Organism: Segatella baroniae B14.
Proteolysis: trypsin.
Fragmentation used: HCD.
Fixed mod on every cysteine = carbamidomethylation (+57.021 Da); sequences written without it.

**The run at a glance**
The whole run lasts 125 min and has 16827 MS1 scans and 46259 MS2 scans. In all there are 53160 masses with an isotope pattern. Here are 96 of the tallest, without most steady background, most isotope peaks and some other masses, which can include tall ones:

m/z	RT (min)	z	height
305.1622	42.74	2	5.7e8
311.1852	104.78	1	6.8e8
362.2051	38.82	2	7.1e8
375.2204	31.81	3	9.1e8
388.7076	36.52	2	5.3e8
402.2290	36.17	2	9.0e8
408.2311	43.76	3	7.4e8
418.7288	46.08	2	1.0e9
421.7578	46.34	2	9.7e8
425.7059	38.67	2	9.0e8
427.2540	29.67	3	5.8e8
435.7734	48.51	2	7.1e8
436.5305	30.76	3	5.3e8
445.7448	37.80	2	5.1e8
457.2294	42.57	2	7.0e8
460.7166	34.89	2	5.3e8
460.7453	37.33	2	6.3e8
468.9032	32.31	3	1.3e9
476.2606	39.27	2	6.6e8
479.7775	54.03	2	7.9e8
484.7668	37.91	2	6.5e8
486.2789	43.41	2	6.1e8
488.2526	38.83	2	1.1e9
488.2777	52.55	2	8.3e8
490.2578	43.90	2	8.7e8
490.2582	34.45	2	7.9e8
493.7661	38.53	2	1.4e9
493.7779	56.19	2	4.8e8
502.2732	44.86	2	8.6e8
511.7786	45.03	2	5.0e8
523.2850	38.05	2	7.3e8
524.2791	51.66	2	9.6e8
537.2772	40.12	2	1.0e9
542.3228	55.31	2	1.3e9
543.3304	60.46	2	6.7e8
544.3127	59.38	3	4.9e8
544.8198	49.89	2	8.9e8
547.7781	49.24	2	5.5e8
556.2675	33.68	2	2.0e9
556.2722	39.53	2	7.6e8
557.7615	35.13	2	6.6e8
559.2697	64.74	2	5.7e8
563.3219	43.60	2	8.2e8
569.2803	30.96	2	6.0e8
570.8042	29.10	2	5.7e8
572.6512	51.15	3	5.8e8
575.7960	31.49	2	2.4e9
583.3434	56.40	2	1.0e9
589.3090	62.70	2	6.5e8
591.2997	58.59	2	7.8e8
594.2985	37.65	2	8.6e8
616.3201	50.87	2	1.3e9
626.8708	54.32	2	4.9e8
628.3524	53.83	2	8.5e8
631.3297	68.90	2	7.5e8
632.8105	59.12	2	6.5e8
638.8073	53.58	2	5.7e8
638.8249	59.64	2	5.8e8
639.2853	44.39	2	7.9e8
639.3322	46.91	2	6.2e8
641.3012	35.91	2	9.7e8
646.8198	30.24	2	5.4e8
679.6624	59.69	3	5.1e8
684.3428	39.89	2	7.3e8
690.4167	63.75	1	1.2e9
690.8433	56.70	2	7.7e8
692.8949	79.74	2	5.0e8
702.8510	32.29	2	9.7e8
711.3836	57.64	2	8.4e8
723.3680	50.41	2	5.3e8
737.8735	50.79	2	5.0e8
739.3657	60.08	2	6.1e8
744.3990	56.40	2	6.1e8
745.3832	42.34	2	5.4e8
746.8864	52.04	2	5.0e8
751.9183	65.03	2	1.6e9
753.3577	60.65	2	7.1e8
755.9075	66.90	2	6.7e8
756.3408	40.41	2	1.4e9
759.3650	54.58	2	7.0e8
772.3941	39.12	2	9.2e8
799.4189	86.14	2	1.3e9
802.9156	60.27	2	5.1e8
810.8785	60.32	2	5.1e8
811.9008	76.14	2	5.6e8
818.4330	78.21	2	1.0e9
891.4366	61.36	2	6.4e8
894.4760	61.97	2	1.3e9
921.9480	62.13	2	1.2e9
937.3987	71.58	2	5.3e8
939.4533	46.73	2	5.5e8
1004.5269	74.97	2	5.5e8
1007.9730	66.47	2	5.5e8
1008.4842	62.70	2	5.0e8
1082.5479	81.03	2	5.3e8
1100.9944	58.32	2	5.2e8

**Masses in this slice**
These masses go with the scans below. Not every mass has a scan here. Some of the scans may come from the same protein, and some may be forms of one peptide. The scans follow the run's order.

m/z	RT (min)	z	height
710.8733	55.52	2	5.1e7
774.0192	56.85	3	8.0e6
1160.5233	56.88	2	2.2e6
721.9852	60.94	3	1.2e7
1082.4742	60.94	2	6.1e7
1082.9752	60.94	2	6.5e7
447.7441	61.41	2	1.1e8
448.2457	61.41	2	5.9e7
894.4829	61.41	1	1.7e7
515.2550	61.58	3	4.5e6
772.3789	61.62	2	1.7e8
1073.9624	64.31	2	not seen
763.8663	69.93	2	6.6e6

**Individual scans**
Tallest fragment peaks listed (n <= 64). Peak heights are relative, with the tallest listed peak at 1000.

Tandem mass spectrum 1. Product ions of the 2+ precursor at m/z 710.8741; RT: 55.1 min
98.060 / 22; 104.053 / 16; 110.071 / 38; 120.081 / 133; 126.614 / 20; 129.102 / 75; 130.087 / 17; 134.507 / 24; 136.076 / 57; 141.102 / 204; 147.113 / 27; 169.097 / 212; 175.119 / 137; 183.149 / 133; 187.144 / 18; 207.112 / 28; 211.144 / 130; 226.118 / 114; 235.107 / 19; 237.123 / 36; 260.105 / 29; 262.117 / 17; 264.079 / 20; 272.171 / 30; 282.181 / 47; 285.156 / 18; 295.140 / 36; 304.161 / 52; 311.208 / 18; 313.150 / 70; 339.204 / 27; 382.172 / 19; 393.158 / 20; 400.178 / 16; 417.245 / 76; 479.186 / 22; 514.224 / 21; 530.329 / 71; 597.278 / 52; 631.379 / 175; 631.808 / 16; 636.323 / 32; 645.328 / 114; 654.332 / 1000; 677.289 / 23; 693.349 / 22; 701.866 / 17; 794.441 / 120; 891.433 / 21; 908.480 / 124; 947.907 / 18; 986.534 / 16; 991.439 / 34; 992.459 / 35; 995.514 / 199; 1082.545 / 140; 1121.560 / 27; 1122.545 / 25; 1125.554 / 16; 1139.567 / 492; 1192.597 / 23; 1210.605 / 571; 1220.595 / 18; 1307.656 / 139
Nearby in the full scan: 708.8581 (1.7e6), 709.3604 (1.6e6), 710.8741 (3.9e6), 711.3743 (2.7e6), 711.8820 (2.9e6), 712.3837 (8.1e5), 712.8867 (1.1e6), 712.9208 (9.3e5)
Annotated peaks:
| m/z | ion |
|---|---|
| 175.119 | y1 +R |
| 304.161 | y2 +E |
| 417.245 | y3 +L |
| 530.329 | y4 +L |
| 631.379 | y5 +T |
| 794.441 | y6 +Y |
| 908.480 | y7 +N |
| 995.514 | y8 +S |
| 1082.545 | y9 +S |
| 1139.567 | y10 +G |
| 1210.605 | y11 +A |
| 1307.656 | y12 +P |
| 654.332 | y12²⁺ |
| 211.144 | b2 +IP |
| 282.181 | b3 +A |
| 339.204 | b4 +G |
| 1121.560 | y10-H2O |
| 1122.545 | y10-NH3 |
| 1192.597 | y11-H2O |
| 645.328 | y12-H2O²⁺ |
| 183.149 | a2 |
| 311.208 | a4 |
| 701.866 | parent-H2O²⁺ |
| 141.102 | int(PA-CO) |
| 169.097 | int(PA) |
| 226.118 | int(PAG) |
| 313.150 | int(PAGS) |
| 514.224 | int(PAGSSN) |
| 136.076 | immonium Y |
First choice: IPAGSSNYTLLER (0.99)
Protein: RagB/SusD domain protein (PBR_1733, D8DW12, Segatella baroniae)

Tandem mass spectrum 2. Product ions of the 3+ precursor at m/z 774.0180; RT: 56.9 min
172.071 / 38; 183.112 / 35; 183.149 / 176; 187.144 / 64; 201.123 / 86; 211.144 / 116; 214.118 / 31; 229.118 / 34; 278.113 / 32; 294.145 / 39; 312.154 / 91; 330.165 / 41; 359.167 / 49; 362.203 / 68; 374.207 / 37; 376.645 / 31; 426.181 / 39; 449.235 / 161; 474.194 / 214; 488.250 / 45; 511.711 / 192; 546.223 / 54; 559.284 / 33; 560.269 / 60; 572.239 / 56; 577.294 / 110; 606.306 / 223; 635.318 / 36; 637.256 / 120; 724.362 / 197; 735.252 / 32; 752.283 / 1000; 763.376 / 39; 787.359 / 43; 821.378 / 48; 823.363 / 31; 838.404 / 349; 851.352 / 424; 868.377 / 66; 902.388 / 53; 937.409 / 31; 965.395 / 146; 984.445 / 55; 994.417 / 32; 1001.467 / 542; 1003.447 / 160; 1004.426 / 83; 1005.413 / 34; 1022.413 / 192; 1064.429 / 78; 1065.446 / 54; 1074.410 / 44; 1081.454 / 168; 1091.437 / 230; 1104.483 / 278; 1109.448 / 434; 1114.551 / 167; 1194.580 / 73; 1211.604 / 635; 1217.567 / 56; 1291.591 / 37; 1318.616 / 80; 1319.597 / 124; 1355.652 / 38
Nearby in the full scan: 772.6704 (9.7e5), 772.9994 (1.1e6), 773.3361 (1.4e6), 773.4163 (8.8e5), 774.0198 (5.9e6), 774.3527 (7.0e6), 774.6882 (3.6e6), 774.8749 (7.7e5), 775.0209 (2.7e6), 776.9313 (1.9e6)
Annotated peaks:
| m/z | ion |
|---|---|
| 362.203 | y3 +SQK |
| 449.235 | y4 +S |
| 577.294 | y5 +Q |
| 724.362 | y6 +F |
| 838.404 | y7 +N |
| 1001.467 | y8 +Y |
| 1114.551 | y9 +L |
| 1211.604 | y10 +P |
| 606.306 | y10²⁺ |
| 1355.652 | y12 +GS |
| 359.167 | b3 +RSD |
| 474.194 | b4 +D |
| 637.256 | b5 +Y |
| 752.283 | b6 +D |
| 376.645 | b6²⁺ |
| 851.352 | b7 +V |
| 426.181 | b7²⁺ |
| 965.395 | b8 +N |
| 1022.413 | b9 +G |
| 511.711 | b9²⁺ |
| 1109.448 | b10 +S |
| 559.284 | y5-H2O |
| 560.269 | y5-NH3 |
| 821.378 | y7-NH3 |
| 984.445 | y8-NH3 |
| 1194.580 | y10-NH3 |
| 735.252 | b6-NH3 |
| 1091.437 | b10-H2O |
| 546.223 | b10-H2O²⁺ |
| 994.417 | a9 |
| 1081.454 | a10 |
| 172.071 | int(NG) |
| 183.149 | int(PL-CO) |
| 211.144 | int(PL) |
| 214.118 | int(VN) |
| 278.113 | int(YN) |
| 374.207 | int(PLY) |
| 488.250 | int(PLYN) |
| 635.318 | int(PLYNF) |
| 763.376 | int(PLYNFQ) |
First choice: RSDDYDVNGSPLYNFQSSQK (0.99)
Protein: RagB/SusD domain protein (PBR_1733, D8DW12, Segatella baroniae)
Probable second peptide in the scan: EVTITTDNFESYK, 2+, precursor 773.87. Ions: b2 229.118, b3 330.165, y6 787.359, y7 902.388, y9 1104.483, y10 1217.567, y11 1318.616

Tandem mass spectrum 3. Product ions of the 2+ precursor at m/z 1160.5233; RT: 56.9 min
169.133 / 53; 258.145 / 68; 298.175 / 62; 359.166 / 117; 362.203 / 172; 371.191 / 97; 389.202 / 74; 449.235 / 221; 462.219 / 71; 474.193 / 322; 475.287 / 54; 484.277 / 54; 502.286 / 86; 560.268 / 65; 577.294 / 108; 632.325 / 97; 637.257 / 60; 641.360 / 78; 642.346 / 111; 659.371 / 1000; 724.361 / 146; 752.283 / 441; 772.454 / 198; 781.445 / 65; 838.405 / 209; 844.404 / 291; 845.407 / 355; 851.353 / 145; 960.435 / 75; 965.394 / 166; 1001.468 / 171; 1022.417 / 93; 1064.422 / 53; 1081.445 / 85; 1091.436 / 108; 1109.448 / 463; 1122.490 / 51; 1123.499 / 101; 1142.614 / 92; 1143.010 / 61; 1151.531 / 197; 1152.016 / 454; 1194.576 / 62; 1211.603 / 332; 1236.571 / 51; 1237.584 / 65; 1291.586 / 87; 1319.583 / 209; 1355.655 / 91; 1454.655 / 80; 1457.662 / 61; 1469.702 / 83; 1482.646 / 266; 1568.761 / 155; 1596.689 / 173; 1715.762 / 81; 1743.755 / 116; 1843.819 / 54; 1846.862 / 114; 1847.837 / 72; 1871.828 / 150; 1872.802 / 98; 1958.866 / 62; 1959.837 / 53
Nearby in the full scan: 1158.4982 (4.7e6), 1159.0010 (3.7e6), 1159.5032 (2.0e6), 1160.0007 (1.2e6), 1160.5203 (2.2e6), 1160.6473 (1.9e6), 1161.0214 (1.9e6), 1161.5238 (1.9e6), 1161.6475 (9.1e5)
Same neutral mass as scan 2, in a different charge state and at about the same time. Shared peaks include scan 2's y3, y4, y5, y6, y7, y8, y10 and y12.
Annotated peaks:
| m/z | ion |
|---|---|
| 362.203 | y3 +SQK |
| 449.235 | y4 +S |
| 577.294 | y5 +Q |
| 724.361 | y6 +F |
| 838.405 | y7 +N |
| 1001.468 | y8 +Y |
| 1211.603 | y10 +PL |
| 1355.655 | y12 +GS |
| 1469.702 | y13 +N |
| 1568.761 | y14 +V |
| 1846.862 | y16 +YD |
| 359.166 | b3 +RSD |
| 474.193 | b4 +D |
| 637.257 | b5 +Y |
| 752.283 | b6 +D |
| 851.353 | b7 +V |
| 965.394 | b8 +N |
| 1022.417 | b9 +G |
| 1109.448 | b10 +S |
| 1319.583 | b12 +PL |
| 1482.646 | b13 +Y |
| 1596.689 | b14 +N |
| 1743.755 | b15 +F |
| 1871.828 | b16 +Q |
| 258.145 | y2-NH3 |
| 560.268 | y5-NH3 |
| 1194.576 | y10-NH3 |
| 1091.436 | b10-H2O |
| 1081.445 | a10 |
| 1291.586 | a12 |
| 1454.655 | a13 |
| 1715.762 | a15 |
| 1843.819 | a16 |
| 1151.531 | parent-H2O²⁺ |
| 1152.016 | parent-NH3²⁺ |
| 298.175 | int(SPL) |
First choice: RSDDYDVNGSPLYNFQSSQK (0.99)
Protein: RagB/SusD domain protein (PBR_1733, D8DW12, Segatella baroniae)

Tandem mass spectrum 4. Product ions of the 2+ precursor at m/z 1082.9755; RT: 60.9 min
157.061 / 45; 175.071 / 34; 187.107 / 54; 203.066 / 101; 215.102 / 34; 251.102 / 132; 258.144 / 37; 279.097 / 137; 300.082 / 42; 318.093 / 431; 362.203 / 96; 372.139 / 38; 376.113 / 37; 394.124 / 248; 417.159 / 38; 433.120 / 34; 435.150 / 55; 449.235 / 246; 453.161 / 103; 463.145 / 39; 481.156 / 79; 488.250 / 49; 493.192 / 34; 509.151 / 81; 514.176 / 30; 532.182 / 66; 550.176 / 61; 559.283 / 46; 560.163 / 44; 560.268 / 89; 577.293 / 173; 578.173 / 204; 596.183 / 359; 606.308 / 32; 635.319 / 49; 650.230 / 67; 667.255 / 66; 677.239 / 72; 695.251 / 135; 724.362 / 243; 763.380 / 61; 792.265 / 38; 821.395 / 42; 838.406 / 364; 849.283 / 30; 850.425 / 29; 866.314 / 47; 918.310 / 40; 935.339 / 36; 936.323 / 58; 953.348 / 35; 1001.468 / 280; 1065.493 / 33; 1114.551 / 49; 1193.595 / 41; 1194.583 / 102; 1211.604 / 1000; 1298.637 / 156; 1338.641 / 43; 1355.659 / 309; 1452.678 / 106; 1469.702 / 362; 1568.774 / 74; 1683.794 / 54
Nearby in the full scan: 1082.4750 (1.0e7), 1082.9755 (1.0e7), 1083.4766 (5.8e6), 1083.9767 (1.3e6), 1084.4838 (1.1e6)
Annotated peaks:
| m/z | ion |
|---|---|
| 362.203 | y3 +SQK |
| 449.235 | y4 +S |
| 577.293 | y5 +Q |
| 724.362 | y6 +F |
| 838.406 | y7 +N |
| 1001.468 | y8 +Y |
| 1114.551 | y9 +L |
| 1211.604 | y10 +P |
| 606.308 | y10²⁺ |
| 1298.637 | y11 +S |
| 1355.659 | y12 +G |
| 1469.702 | y13 +N |
| 1568.774 | y14 +V |
| 1683.794 | y15 +D |
| 203.066 | b2 +SD |
| 318.093 | b3 +D |
| 481.156 | b4 +Y |
| 596.183 | b5 +D |
| 695.251 | b6 +V |
| 866.314 | b8 +NG |
| 953.348 | b9 +S |
| 258.144 | y2-NH3 |
| 559.283 | y5-H2O |
| 560.268 | y5-NH3 |
| 1193.595 | y10-H2O |
| 1194.583 | y10-NH3 |
| 1338.641 | y12-NH3 |
| 1452.678 | y13-NH3 |
| 300.082 | b3-H2O |
| 463.145 | b4-H2O |
| 578.173 | b5-H2O |
| 677.239 | b6-H2O |
| 792.265 | b7-NH3 |
| 849.283 | b8-NH3 |
| 935.339 | b9-H2O |
| 936.323 | b9-NH3 |
| 175.071 | a2 |
| 453.161 | a4 |
| 667.255 | a6 |
| 187.107 | int(DV-CO) |
| 215.102 | int(DV) |
| 251.102 | int(DY-CO) |
| 279.097 | int(DY) |
| 394.124 | int(DDY) |
| 488.250 | int(PLYN) |
| 493.192 | int(DYDV) |
| 509.151 | int(DDYD) |
| 635.319 | int(PLYNF) |
| 763.380 | int(PLYNFQ) |
First choice: SDDYDVNGSPLYNFQSSQK as its M+1 isotope (0.99)
Protein: RagB/SusD domain protein (PBR_1733, D8DW12, Segatella baroniae)

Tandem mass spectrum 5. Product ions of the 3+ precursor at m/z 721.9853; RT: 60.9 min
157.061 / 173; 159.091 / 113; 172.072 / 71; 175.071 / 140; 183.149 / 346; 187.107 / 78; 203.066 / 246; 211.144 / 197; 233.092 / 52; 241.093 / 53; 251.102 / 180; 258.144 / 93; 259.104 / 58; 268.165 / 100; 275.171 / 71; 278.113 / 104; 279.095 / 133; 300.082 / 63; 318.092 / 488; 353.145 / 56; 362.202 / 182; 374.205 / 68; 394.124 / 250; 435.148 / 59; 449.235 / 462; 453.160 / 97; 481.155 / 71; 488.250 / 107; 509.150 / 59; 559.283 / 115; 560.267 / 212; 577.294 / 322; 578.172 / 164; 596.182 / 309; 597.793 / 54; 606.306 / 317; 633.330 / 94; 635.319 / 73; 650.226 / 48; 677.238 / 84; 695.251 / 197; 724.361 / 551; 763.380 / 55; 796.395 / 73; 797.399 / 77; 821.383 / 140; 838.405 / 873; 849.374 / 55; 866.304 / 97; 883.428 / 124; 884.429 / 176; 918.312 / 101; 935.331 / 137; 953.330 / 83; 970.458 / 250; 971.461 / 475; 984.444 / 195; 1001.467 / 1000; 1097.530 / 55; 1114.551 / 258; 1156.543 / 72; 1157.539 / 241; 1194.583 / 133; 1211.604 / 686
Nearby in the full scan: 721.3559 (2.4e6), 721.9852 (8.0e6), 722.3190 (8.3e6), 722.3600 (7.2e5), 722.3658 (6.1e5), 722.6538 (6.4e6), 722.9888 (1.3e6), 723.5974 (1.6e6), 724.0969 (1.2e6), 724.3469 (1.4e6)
Compared with scan 3, the neutral mass is about 156.10 Da lighter. Shared peaks include scan 3's y3, y4, y5, y6, y7, y8 and y10. Moved by the same mass: that scan's b3 to 203.066 (b2 here), b4 to 318.092 (b3 here), b5 to 481.155 (b4 here), b6 to 596.182 (b5 here), b7 to 695.251 (b6 here).
Annotated peaks:
| m/z | ion |
|---|---|
| 275.171 | y2 +QK |
| 362.202 | y3 +S |
| 449.235 | y4 +S |
| 577.294 | y5 +Q |
| 724.361 | y6 +F |
| 838.405 | y7 +N |
| 1001.467 | y8 +Y |
| 1114.551 | y9 +L |
| 1211.604 | y10 +P |
| 606.306 | y10²⁺ |
| 203.066 | b2 +SD |
| 318.092 | b3 +D |
| 481.155 | b4 +Y |
| 596.182 | b5 +D |
| 695.251 | b6 +V |
| 258.144 | y2-NH3 |
| 559.283 | y5-H2O |
| 560.267 | y5-NH3 |
| 821.383 | y7-NH3 |
| 984.444 | y8-NH3 |
| 1097.530 | y9-NH3 |
| 1194.583 | y10-NH3 |
| 597.793 | y10-NH3²⁺ |
| 300.082 | b3-H2O |
| 578.172 | b5-H2O |
| 677.238 | b6-H2O |
| 935.331 | b9-H2O |
| 175.071 | a2 |
| 453.160 | a4 |
| 172.072 | int(NG) |
| 183.149 | int(PL-CO) |
| 211.144 | int(PL) |
| 241.093 | int(NGS-H2O) |
| 251.102 | int(DY-CO) |
| 259.104 | int(NGS) |
| 278.113 | int(YN) |
| 279.095 | int(DY) |
| 374.205 | int(PLY) |
| 394.124 | int(DDY) |
| 488.250 | int(PLYN) |
| 509.150 | int(DDYD) |
| 635.319 | int(PLYNF) |
| 763.380 | int(PLYNFQ) |
First choice: SDDYDVNGSPLYNFQSSQK (0.99)
Protein: RagB/SusD domain protein (PBR_1733, D8DW12, Segatella baroniae)
Probable second peptide in the scan: ATLWSSYTSNVGR, 2+, precursor 721.36. Ions: y6 633.330, y7 796.395, y8 883.428, y9 970.458, y10 1156.543

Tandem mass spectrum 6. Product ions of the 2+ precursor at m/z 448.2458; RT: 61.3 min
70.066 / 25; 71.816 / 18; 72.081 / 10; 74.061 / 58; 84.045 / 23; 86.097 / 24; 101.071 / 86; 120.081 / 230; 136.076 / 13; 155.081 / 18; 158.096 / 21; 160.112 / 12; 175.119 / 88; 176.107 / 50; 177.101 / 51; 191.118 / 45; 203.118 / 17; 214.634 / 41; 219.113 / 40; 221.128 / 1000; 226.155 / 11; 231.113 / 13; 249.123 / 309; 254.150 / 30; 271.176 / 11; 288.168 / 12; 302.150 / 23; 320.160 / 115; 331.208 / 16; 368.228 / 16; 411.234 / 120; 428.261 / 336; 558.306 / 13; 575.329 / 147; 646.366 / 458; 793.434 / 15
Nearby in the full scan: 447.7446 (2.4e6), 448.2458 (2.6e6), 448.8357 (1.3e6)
Annotated peaks:
| m/z | ion |
|---|---|
| 175.119 | y1 +R |
| 331.208 | y3 +GV |
| 428.261 | y4 +P |
| 214.634 | y4²⁺ |
| 575.329 | y5 +F |
| 288.168 | y5²⁺ |
| 646.366 | y6 +A |
| 793.434 | y7 +F |
| 249.123 | b2 +TF |
| 320.160 | b3 +A |
| 411.234 | y4-NH3 |
| 558.306 | y5-NH3 |
| 231.113 | b2-H2O |
| 302.150 | b3-H2O |
| 74.061 | a1 |
| 221.128 | a2 |
| 155.081 | int(PG) |
| 191.118 | int(FA-CO) |
| 219.113 | int(FA) |
| 254.150 | int(PGV) |
| 70.066 | immonium P |
| 72.081 | immonium V |
| 120.081 | immonium F |
First choice: TFAFPGVR as its M+1 isotope (0.99)
Protein: RagB/SusD domain protein (PBR_1733, D8DW12, Segatella baroniae)

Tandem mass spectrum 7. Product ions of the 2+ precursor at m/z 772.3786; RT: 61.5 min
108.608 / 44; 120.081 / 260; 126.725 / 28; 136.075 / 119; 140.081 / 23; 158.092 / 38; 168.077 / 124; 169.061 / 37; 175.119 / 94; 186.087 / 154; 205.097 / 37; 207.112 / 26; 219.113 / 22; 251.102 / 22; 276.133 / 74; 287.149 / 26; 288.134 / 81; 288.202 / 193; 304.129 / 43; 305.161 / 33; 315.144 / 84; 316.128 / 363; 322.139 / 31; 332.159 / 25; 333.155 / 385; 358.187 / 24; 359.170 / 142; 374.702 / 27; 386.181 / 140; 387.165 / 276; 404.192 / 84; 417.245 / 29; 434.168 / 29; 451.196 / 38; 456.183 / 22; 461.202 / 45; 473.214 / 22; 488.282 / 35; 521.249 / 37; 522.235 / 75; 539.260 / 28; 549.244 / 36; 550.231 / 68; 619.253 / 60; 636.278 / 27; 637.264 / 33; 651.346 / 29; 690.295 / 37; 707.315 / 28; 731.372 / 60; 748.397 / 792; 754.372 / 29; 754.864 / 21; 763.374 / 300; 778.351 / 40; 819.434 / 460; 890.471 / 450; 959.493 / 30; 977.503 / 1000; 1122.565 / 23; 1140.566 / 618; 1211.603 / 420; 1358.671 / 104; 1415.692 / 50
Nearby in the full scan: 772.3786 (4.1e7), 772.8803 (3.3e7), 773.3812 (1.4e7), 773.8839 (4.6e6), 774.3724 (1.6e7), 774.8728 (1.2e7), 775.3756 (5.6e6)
Annotated peaks:
| m/z | ion |
|---|---|
| 175.119 | y1 +R |
| 288.202 | y2 +I |
| 417.245 | y3 +E |
| 488.282 | y4 +A |
| 651.346 | y5 +Y |
| 748.397 | y6 +P |
| 819.434 | y7 +A |
| 890.471 | y8 +A |
| 977.503 | y9 +S |
| 1140.566 | y10 +Y |
| 1211.603 | y11 +A |
| 1358.671 | y12 +F |
| 1415.692 | y13 +G |
| 186.087 | b2 +QG |
| 333.155 | b3 +F |
| 404.192 | b4 +A |
| 731.372 | y6-NH3 |
| 959.493 | y9-H2O |
| 1122.565 | y10-H2O |
| 168.077 | b2-H2O |
| 169.061 | b2-NH3 |
| 315.144 | b3-H2O |
| 316.128 | b3-NH3 |
| 386.181 | b4-H2O |
| 387.165 | b4-NH3 |
| 549.244 | b5-H2O |
| 550.231 | b5-NH3 |
| 636.278 | b6-H2O |
| 637.264 | b6-NH3 |
| 707.315 | b7-H2O |
| 778.351 | b8-H2O |
| 158.092 | a2 |
| 305.161 | a3 |
| 763.374 | parent-H2O²⁺ |
| 205.097 | int(GF) |
| 219.113 | int(FA) |
| 251.102 | int(YS) |
| 276.133 | int(GFA) |
| 304.129 | int(AYS-H2O) |
| 322.139 | int(AYS) |
| 332.159 | int(APY) |
| 461.202 | int(PYAE) |
| 120.081 | immonium F |
| 136.075 | immonium Y |
First choice: QGFAYSAAPYAEIR (0.99)
Protein: RagB/SusD domain protein (PBR_1733, D8DW12, Segatella baroniae)

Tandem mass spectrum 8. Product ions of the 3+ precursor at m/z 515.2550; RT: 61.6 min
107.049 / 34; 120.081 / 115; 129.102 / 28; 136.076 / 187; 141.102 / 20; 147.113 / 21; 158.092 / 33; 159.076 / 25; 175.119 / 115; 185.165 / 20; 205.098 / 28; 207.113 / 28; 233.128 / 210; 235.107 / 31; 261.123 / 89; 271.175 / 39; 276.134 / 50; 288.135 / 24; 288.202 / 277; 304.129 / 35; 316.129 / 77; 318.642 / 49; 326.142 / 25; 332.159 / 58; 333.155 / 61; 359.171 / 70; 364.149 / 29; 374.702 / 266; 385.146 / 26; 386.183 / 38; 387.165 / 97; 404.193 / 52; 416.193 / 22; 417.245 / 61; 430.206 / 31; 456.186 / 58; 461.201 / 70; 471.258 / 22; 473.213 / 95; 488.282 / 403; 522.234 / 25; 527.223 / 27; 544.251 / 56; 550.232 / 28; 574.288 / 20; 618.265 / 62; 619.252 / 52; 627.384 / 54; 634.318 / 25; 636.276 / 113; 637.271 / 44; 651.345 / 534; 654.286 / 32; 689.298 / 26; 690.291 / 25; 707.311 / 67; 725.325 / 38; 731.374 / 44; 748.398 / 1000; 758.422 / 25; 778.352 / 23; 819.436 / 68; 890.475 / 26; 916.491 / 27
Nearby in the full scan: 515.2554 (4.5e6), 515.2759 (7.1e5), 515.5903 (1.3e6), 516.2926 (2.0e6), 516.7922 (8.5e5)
Same neutral mass as scan 7, at another charge and at about the same time. The peaks in common include scan 7's y1, y2, y3, y4, y5, y6, y7 and y8.
Annotated peaks:
| m/z | ion |
|---|---|
| 175.119 | y1 +R |
| 288.202 | y2 +I |
| 417.245 | y3 +E |
| 488.282 | y4 +A |
| 651.345 | y5 +Y |
| 748.398 | y6 +P |
| 374.702 | y6²⁺ |
| 819.436 | y7 +A |
| 890.475 | y8 +A |
| 333.155 | b3 +QGF |
| 404.193 | b4 +A |
| 654.286 | b6 +YS |
| 725.325 | b7 +A |
| 271.175 | y2-NH3 |
| 471.258 | y4-NH3 |
| 634.318 | y5-NH3 |
| 731.374 | y6-NH3 |
| 316.129 | b3-NH3 |
| 386.183 | b4-H2O |
| 387.165 | b4-NH3 |
| 550.232 | b5-NH3 |
| 636.276 | b6-H2O |
| 707.311 | b7-H2O |
| 778.352 | b8-H2O |
| 158.092 | a2 |
| 159.076 | int(SA) |
| 205.098 | int(GF) |
| 207.113 | int(AY-CO) |
| 233.128 | int(PY-CO) |
| 235.107 | int(AY) |
| 261.123 | int(PY) |
| 276.134 | int(GFA) |
| 332.159 | int(APY) |
| 364.149 | int(YAE) |
| 461.201 | int(PYAE) |
| 574.288 | int(PYAEI) |
| 120.081 | immonium F |
| 136.076 | immonium Y |
First choice: QGFAYSAAPYAEIR (0.99)
Protein: RagB/SusD domain protein (PBR_1733, D8DW12, Segatella baroniae)

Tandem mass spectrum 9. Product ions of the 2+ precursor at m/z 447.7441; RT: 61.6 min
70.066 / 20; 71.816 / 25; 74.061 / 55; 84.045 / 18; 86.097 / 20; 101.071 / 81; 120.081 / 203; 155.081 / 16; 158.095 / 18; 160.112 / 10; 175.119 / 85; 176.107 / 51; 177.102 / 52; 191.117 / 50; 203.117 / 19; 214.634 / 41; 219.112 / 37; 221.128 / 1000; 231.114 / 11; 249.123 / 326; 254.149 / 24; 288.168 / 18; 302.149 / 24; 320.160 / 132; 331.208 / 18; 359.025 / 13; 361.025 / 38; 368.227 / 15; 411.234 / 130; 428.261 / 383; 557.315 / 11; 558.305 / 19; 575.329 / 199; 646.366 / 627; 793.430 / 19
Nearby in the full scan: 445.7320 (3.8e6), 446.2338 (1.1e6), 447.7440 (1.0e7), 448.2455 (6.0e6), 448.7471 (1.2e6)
Annotated peaks:
| m/z | ion |
|---|---|
| 175.119 | y1 +R |
| 331.208 | y3 +GV |
| 428.261 | y4 +P |
| 214.634 | y4²⁺ |
| 575.329 | y5 +F |
| 288.168 | y5²⁺ |
| 646.366 | y6 +A |
| 793.430 | y7 +F |
| 249.123 | b2 +TF |
| 320.160 | b3 +A |
| 158.095 | y1-NH3 |
| 411.234 | y4-NH3 |
| 558.305 | y5-NH3 |
| 231.114 | b2-H2O |
| 302.149 | b3-H2O |
| 74.061 | a1 |
| 221.128 | a2 |
| 155.081 | int(PG) |
| 191.117 | int(FA-CO) |
| 219.112 | int(FA) |
| 254.149 | int(PGV) |
| 70.066 | immonium P |
| 120.081 | immonium F |
First choice: TFAFPGVR (0.99)
Protein: RagB/SusD domain protein (PBR_1733, D8DW12, Segatella baroniae)

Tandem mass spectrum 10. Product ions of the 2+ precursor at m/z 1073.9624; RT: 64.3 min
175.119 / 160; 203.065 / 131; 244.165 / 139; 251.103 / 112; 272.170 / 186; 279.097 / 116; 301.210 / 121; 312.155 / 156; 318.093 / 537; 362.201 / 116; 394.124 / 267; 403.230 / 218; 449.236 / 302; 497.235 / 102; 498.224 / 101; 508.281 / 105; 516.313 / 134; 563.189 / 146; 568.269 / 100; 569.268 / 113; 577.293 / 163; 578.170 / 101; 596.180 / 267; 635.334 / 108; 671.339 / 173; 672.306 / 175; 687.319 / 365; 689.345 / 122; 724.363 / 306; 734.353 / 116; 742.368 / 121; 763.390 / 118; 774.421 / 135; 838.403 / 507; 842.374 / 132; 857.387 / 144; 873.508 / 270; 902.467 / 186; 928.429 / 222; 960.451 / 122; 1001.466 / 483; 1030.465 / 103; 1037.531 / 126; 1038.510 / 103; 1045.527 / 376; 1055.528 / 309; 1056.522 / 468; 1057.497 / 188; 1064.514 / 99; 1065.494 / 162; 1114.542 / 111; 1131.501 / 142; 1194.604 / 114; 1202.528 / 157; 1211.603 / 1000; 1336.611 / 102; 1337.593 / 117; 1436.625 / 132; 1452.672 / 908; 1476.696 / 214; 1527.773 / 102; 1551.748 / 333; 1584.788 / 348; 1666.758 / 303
Compared with scan 5, this peptide measures about 17.02 Da lighter. The peaks in common include that scan's y3, y4, y5, y6, y7, y8, y9 and y10.
Annotated peaks:
| m/z | ion |
|---|---|
| 362.201 | y3 +SQK |
| 449.236 | y4 +S |
| 577.293 | y5 +Q |
| 724.363 | y6 +F |
| 838.403 | y7 +N |
| 1001.466 | y8 +Y |
| 1114.542 | y9 +L |
| 1211.603 | y10 +P |
| 1452.672 | y13 +N(-17.03)GS |
| 1551.748 | y14 +V |
| 1666.758 | y15 +D |
| 203.065 | b2 +SD |
| 318.093 | b3 +D |
| 596.180 | b5 +YD |
| 578.170 | b5-H2O |
| 251.103 | int(DY-CO) |
| 279.097 | int(DY) |
| 394.124 | int(DDY) |
First choice: SDDYDVN(-17.03)GSPLYNFQSSQK (0.70); alternatively another sequence or form (0.30)
Protein: RagB/SusD domain protein (PBR_1733, D8DW12, Segatella baroniae), if the peptide is right

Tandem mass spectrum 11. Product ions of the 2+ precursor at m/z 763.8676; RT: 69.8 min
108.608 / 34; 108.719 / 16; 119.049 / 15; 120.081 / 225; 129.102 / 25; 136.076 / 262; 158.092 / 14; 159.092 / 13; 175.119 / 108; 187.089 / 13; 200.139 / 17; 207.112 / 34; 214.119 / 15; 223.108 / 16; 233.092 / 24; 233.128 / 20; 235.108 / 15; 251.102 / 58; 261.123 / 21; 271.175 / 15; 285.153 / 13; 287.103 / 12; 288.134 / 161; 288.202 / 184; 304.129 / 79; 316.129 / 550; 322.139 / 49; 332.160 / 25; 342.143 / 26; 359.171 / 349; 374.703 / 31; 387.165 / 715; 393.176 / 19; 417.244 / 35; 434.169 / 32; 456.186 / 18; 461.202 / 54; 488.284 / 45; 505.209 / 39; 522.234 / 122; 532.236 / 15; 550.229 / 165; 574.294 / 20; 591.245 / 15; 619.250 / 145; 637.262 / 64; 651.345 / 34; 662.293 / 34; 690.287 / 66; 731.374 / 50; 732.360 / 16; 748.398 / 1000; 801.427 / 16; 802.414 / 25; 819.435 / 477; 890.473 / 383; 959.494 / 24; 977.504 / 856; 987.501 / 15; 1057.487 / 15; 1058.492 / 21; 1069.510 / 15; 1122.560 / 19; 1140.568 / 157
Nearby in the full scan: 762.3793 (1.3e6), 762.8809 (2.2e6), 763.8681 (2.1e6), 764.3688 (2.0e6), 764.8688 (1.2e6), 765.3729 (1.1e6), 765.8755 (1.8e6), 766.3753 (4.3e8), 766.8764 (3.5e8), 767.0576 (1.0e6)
Relative to scan 7, the neutral mass is about 17.02 Da lighter. Shared peaks include that scan's y3, y4, y5, y6, y7, y8, y9 and y10. Shifted by that mass: that scan's b3 to 316.129, b4 to 387.165.
Annotated peaks:
| m/z | ion |
|---|---|
| 175.119 | y1 +R |
| 288.202 | y2 +I |
| 417.244 | y3 +E |
| 488.284 | y4 +A |
| 651.345 | y5 +Y |
| 748.398 | y6 +P |
| 819.435 | y7 +A |
| 890.473 | y8 +A |
| 977.504 | y9 +S |
| 1140.568 | y10 +Y |
| 316.129 | b3 +(-17.03)-QGF |
| 387.165 | b4 +A |
| 550.229 | b5 +Y |
| 637.262 | b6 +S |
| 158.092 | y1-NH3 |
| 271.175 | y2-NH3 |
| 731.374 | y6-NH3 |
| 801.427 | y7-H2O |
| 802.414 | y7-NH3 |
| 959.494 | y9-H2O |
| 1122.560 | y10-H2O |
| 619.250 | b6-H2O |
| 690.287 | b7-H2O |
| 288.134 | a3 |
| 359.171 | a4 |
| 522.234 | a5 |
| 207.112 | int(AY-CO) |
| 223.108 | int(YS-CO) |
| 233.092 | int(YS-H2O) |
| 233.128 | int(PY-CO) |
| 235.108 | int(AY) |
| 251.102 | int(YS) |
| 261.123 | int(PY) |
| 304.129 | int(AYS-H2O) |
| 322.139 | int(AYS) |
| 332.160 | int(APY) |
| 393.176 | int(AYSA) |
| 461.202 | int(PYAE) |
| 120.081 | immonium F |
| 136.076 | immonium Y |
First choice: (-17.03)-QGFAYSAAPYAEIR (0.99)
Protein: RagB/SusD domain protein (PBR_1733, D8DW12, Segatella baroniae)

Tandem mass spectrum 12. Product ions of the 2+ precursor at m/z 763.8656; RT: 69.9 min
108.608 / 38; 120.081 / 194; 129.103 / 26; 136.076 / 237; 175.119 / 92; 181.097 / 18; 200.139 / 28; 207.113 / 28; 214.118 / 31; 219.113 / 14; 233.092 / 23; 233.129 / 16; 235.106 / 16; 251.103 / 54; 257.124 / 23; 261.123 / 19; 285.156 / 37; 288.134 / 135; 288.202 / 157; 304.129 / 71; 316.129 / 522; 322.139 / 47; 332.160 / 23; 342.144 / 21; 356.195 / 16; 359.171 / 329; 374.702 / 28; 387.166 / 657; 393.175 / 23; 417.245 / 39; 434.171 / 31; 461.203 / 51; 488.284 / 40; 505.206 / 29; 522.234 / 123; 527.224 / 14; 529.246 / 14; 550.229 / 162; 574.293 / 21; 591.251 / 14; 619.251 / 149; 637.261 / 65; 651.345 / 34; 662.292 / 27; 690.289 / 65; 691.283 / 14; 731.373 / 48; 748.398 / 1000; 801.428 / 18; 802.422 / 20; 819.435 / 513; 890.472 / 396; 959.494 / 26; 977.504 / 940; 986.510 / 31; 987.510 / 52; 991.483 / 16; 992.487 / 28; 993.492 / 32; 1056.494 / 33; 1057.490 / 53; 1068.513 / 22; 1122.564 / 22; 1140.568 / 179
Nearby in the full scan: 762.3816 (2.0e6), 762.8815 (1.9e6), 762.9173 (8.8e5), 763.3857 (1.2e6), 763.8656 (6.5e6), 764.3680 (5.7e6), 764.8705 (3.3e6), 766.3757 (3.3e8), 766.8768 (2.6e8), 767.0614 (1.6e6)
Same precursor as scan 11 and at about the same time. The peaks in common include scan 11's y3, y4, y5, y6, y7, y8, y9 and y10.
Annotated peaks:
| m/z | ion |
|---|---|
| 175.119 | y1 +R |
| 288.202 | y2 +I |
| 417.245 | y3 +E |
| 488.284 | y4 +A |
| 651.345 | y5 +Y |
| 748.398 | y6 +P |
| 819.435 | y7 +A |
| 890.472 | y8 +A |
| 977.504 | y9 +S |
| 1140.568 | y10 +Y |
| 316.129 | b3 +(-17.03)-QGF |
| 387.166 | b4 +A |
| 550.229 | b5 +Y |
| 637.261 | b6 +S |
| 731.373 | y6-NH3 |
| 801.428 | y7-H2O |
| 959.494 | y9-H2O |
| 1122.564 | y10-H2O |
| 619.251 | b6-H2O |
| 690.289 | b7-H2O |
| 288.134 | a3 |
| 359.171 | a4 |
| 522.234 | a5 |
| 207.113 | int(AY-CO) |
| 219.113 | int(FA) |
| 233.092 | int(YS-H2O) |
| 233.129 | int(PY-CO) |
| 235.106 | int(AY) |
| 251.103 | int(YS) |
| 261.123 | int(PY) |
| 304.129 | int(AYS-H2O) |
| 322.139 | int(AYS) |
| 332.160 | int(APY) |
| 393.175 | int(AYSA) |
| 461.203 | int(PYAE) |
| 120.081 | immonium F |
| 136.076 | immonium Y |
First choice: (-17.03)-QGFAYSAAPYAEIR (0.99)
Protein: RagB/SusD domain protein (PBR_1733, D8DW12, Segatella baroniae)

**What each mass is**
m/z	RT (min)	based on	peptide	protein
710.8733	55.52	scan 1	IPAGSSNYTLLER	RagB/SusD domain protein (D8DW12)
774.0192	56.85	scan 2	RSDDYDVNGSPLYNFQSSQK	RagB/SusD domain protein (D8DW12)
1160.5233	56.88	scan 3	RSDDYDVNGSPLYNFQSSQK	RagB/SusD domain protein (D8DW12)
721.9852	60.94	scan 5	SDDYDVNGSPLYNFQSSQK	RagB/SusD domain protein (D8DW12)
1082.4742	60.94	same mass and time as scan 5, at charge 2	SDDYDVNGSPLYNFQSSQK	RagB/SusD domain protein (D8DW12)
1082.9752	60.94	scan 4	SDDYDVNGSPLYNFQSSQK as its M+1 isotope	RagB/SusD domain protein (D8DW12)
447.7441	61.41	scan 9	TFAFPGVR	RagB/SusD domain protein (D8DW12)
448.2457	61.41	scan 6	TFAFPGVR as its M+1 isotope	RagB/SusD domain protein (D8DW12)
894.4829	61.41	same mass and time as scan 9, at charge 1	TFAFPGVR	RagB/SusD domain protein (D8DW12)
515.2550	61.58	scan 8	QGFAYSAAPYAEIR	RagB/SusD domain protein (D8DW12)
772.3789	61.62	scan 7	QGFAYSAAPYAEIR	RagB/SusD domain protein (D8DW12)
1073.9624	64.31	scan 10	SDDYDVN(-17.03)GSPLYNFQSSQK (uncertain)	RagB/SusD domain protein (D8DW12), if the peptide is right
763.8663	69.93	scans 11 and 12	(-17.03)-QGFAYSAAPYAEIR	RagB/SusD domain protein (D8DW12)

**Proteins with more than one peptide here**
- Scans 1, 2, 3, 4, 5, 6, 7, 8, 9, 11 and 12: 5 peptides of RagB/SusD domain protein (PBR_1733, D8DW12, Segatella baroniae). These scans cover residues 336-348, 373-380 and 443-476 of its 715 residues. Scan 10 may belong here too.